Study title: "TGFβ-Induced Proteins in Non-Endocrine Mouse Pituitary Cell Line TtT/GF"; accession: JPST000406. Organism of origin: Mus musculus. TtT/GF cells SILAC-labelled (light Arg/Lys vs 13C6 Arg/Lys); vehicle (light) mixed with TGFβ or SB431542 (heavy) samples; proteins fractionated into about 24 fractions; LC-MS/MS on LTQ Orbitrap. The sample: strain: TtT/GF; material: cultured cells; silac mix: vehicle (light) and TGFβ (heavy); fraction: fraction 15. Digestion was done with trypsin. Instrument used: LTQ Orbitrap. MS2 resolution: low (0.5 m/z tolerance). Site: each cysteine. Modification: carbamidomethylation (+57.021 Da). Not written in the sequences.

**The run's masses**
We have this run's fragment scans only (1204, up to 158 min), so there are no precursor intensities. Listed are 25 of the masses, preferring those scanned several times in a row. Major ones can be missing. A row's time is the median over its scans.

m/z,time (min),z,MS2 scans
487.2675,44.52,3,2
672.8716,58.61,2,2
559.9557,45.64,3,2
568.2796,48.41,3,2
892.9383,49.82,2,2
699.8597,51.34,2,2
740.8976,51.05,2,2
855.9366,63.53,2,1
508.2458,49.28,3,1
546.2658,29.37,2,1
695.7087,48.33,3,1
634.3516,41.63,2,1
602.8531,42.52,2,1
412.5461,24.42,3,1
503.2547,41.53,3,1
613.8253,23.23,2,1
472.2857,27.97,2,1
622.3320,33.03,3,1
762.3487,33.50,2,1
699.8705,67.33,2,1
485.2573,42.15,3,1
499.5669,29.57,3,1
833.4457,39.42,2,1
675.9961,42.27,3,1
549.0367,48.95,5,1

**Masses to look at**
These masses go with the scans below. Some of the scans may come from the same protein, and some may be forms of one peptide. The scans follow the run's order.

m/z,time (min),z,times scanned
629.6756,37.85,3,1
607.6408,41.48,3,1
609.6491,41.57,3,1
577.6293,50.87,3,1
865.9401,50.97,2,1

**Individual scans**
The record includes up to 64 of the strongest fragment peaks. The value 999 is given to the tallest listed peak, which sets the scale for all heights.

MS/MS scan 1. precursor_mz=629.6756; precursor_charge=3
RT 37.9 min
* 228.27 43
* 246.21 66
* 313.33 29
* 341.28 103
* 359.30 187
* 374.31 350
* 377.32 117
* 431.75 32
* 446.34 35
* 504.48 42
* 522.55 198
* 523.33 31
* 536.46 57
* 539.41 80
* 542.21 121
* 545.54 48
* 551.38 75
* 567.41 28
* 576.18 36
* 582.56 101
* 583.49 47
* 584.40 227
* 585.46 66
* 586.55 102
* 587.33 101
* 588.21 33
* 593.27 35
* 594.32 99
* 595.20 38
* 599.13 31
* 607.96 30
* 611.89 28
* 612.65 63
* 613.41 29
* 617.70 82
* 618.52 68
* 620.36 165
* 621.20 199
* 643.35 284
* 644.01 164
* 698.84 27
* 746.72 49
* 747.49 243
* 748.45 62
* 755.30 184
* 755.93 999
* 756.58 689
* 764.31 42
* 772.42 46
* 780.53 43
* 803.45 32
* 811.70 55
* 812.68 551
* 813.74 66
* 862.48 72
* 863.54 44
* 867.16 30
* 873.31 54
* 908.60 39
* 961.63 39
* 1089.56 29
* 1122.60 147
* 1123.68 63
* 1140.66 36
Peptide candidates: {"EK(+6)LPQPVQVDPVTHCK(+6)": "99%"}
Ion assignments:
  246.21 b2-H2O
  313.33 y2
  359.30 b3-H2O
  374.31 y6++
  377.32 b3
  542.21 y14+++
  545.54 y9++
  551.38 y4
  584.40 b5-H2O
  643.35 y11++
  747.49 y6
  748.45 y6 isotope
  755.93 y13++
  780.53 b7-H2O
  812.68 y14++
  862.48 y7
  863.54 y7 isotope
  908.60 b8-H2O
  961.63 y8
  1089.56 y9
  1122.60 b10-H2O
  1140.66 b10

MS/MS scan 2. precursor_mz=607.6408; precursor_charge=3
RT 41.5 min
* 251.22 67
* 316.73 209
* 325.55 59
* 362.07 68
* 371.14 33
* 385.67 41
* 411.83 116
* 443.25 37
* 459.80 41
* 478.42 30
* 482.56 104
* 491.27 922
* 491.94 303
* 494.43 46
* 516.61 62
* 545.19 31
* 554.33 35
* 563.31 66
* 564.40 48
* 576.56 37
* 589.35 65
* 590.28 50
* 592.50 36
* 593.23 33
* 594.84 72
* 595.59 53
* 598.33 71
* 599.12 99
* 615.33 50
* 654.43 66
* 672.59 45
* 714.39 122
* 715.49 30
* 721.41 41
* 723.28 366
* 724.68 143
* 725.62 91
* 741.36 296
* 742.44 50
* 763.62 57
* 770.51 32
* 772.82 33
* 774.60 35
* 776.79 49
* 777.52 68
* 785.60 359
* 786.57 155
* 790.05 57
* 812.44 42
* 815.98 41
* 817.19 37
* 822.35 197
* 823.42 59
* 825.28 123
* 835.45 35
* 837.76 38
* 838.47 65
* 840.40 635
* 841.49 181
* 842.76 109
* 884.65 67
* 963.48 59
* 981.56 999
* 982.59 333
Peptide candidates: {"HLEGGCSVPVAVHTVMK": "99%"}
Ion assignments:
  251.22 b2
  411.83 b8-H2O++
  478.42 y4
  482.56 b14+++ or y9-H2O++
  491.27 y9++
  554.33 b11++
  598.33 y5-NH3
  615.33 y5
  654.43 b6
  714.39 y6
  715.49 y6 isotope
  721.41 y14++
  723.28 b7-H2O or b14++
  741.36 b7
  742.44 b7 isotope
  785.60 y7
  786.57 y7 isotope
  822.35 b8-H2O
  823.42 b8-H2O isotope
  840.40 b8
  841.49 b8 isotope
  842.76 y16++
  884.65 y8
  981.56 y9
  982.59 y9 isotope

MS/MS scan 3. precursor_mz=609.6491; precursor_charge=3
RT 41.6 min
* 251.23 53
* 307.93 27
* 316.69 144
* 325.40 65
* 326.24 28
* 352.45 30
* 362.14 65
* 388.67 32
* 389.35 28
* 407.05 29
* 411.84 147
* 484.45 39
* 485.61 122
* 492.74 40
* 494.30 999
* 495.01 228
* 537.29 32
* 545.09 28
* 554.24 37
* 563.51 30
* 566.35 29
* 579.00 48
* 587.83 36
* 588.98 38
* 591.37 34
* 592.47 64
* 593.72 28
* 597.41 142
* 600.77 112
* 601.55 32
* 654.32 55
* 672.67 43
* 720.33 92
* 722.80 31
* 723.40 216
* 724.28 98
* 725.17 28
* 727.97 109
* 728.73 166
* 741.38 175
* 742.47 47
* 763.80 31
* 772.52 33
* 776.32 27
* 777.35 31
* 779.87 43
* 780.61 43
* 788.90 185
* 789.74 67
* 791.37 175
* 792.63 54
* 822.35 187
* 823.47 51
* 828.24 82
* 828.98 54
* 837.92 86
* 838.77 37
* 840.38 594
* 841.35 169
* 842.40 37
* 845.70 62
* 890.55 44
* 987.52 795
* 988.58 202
Against scan 2, this peptide measures about 6.02 Da heavier. The peaks in common include scan 2's b2, b6, b7, b8 and b11++. Shifted by that mass: that scan's y6 to 720.33, y7 to 791.37, y8 to 890.55, y9 to 987.52.
Peptide candidates: {"HLEGGCSVPVAVHTVMK(+6)": "99%"}
Ion assignments:
  251.23 b2
  411.84 b8-H2O++
  494.30 b5 or y9++
  554.24 b11++
  654.32 b6
  720.33 y6
  722.80 b14++
  741.38 b7
  742.47 b7 isotope
  772.52 b15++
  788.90 y15++
  791.37 y7
  822.35 b8-H2O
  823.47 b8-H2O isotope
  837.92 b16++
  840.38 b8
  841.35 b8 isotope
  890.55 y8
  987.52 y9
  988.58 y9 isotope

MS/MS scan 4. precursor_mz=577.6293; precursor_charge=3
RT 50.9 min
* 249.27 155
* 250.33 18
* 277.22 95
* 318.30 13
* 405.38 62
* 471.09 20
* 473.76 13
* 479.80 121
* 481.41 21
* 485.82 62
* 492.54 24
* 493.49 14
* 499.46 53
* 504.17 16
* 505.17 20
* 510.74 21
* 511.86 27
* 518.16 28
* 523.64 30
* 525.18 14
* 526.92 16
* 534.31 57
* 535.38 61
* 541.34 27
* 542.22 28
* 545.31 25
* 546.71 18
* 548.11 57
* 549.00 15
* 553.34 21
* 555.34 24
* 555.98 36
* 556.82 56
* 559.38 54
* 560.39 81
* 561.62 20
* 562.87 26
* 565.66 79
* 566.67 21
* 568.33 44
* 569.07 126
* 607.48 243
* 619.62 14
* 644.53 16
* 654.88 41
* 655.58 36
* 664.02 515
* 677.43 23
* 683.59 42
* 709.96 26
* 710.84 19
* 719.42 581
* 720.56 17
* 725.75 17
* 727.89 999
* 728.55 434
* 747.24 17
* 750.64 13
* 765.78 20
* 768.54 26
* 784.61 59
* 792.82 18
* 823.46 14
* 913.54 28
Peptide candidates: {"YLQLTQSELSSYHR(+6)": "99%"}
Ion assignments:
  249.27 a2
  277.22 b2
  479.80 y12-H2O+++
  481.41 y3
  556.82 y9++
  568.33 y4
  607.48 y10++
  664.02 y11++
  727.89 y12++
  768.54 y6
  784.61 y13++

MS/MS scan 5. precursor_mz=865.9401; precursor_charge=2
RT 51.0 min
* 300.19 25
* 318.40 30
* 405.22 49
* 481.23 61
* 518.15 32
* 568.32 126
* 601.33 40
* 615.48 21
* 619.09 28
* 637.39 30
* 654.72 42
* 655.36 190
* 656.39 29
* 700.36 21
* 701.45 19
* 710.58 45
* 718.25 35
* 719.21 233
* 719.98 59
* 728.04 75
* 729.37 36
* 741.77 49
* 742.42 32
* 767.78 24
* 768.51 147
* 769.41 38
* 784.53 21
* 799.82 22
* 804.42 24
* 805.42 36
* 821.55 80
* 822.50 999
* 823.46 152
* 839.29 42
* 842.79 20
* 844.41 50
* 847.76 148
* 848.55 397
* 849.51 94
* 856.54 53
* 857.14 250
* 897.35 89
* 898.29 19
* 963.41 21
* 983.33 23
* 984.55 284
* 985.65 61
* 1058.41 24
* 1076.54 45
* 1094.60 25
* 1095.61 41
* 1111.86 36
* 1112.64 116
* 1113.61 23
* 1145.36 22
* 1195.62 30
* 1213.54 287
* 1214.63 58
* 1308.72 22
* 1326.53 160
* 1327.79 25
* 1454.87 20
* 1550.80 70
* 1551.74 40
The same neutral mass as scan 4, at another charge and at about the same time. Recurring here: scan 4's y3, y4, y6, y12++ and y13++.
Peptide candidates: {"YLQLTQSELSSYHR(+6)": "99%"}
Ion assignments:
  300.19 y2-H2O
  318.40 y2
  405.22 b3
  481.23 y3
  518.15 b4
  568.32 y4
  601.33 b5-H2O
  637.39 y5-H2O
  655.36 y5
  656.39 y5 isotope
  719.21 y12-H2O++ or a6
  728.04 y12++
  729.37 b6-H2O
  768.51 y6
  769.41 y6 isotope
  784.53 y13++
  857.14 prec-H2O++
  897.35 y7
  898.29 y7 isotope
  963.41 b8
  984.55 y8
  985.65 y8 isotope
  1076.54 b9
  1094.60 y9-H2O
  1095.61 y9-NH3
  1112.64 y9
  1113.61 y9 isotope
  1195.62 y10-H2O
  1213.54 y10
  1214.63 y10 isotope
  1308.72 y11-H2O
  1326.53 y11
  1454.87 y12

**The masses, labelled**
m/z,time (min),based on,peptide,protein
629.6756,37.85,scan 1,EK(+6)LPQPVQVDPVTHCK(+6),Itgb1
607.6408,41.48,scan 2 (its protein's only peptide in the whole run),HLEGGCSVPVAVHTVMK,Hmbs (rests on one peptide)
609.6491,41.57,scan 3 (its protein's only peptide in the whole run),HLEGGCSVPVAVHTVMK(+6),Hmbs (rests on one peptide)
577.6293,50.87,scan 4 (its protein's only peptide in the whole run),YLQLTQSELSSYHR(+6),Ttc9c (rests on one peptide)
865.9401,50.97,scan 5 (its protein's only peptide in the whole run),YLQLTQSELSSYHR(+6),Ttc9c (rests on one peptide)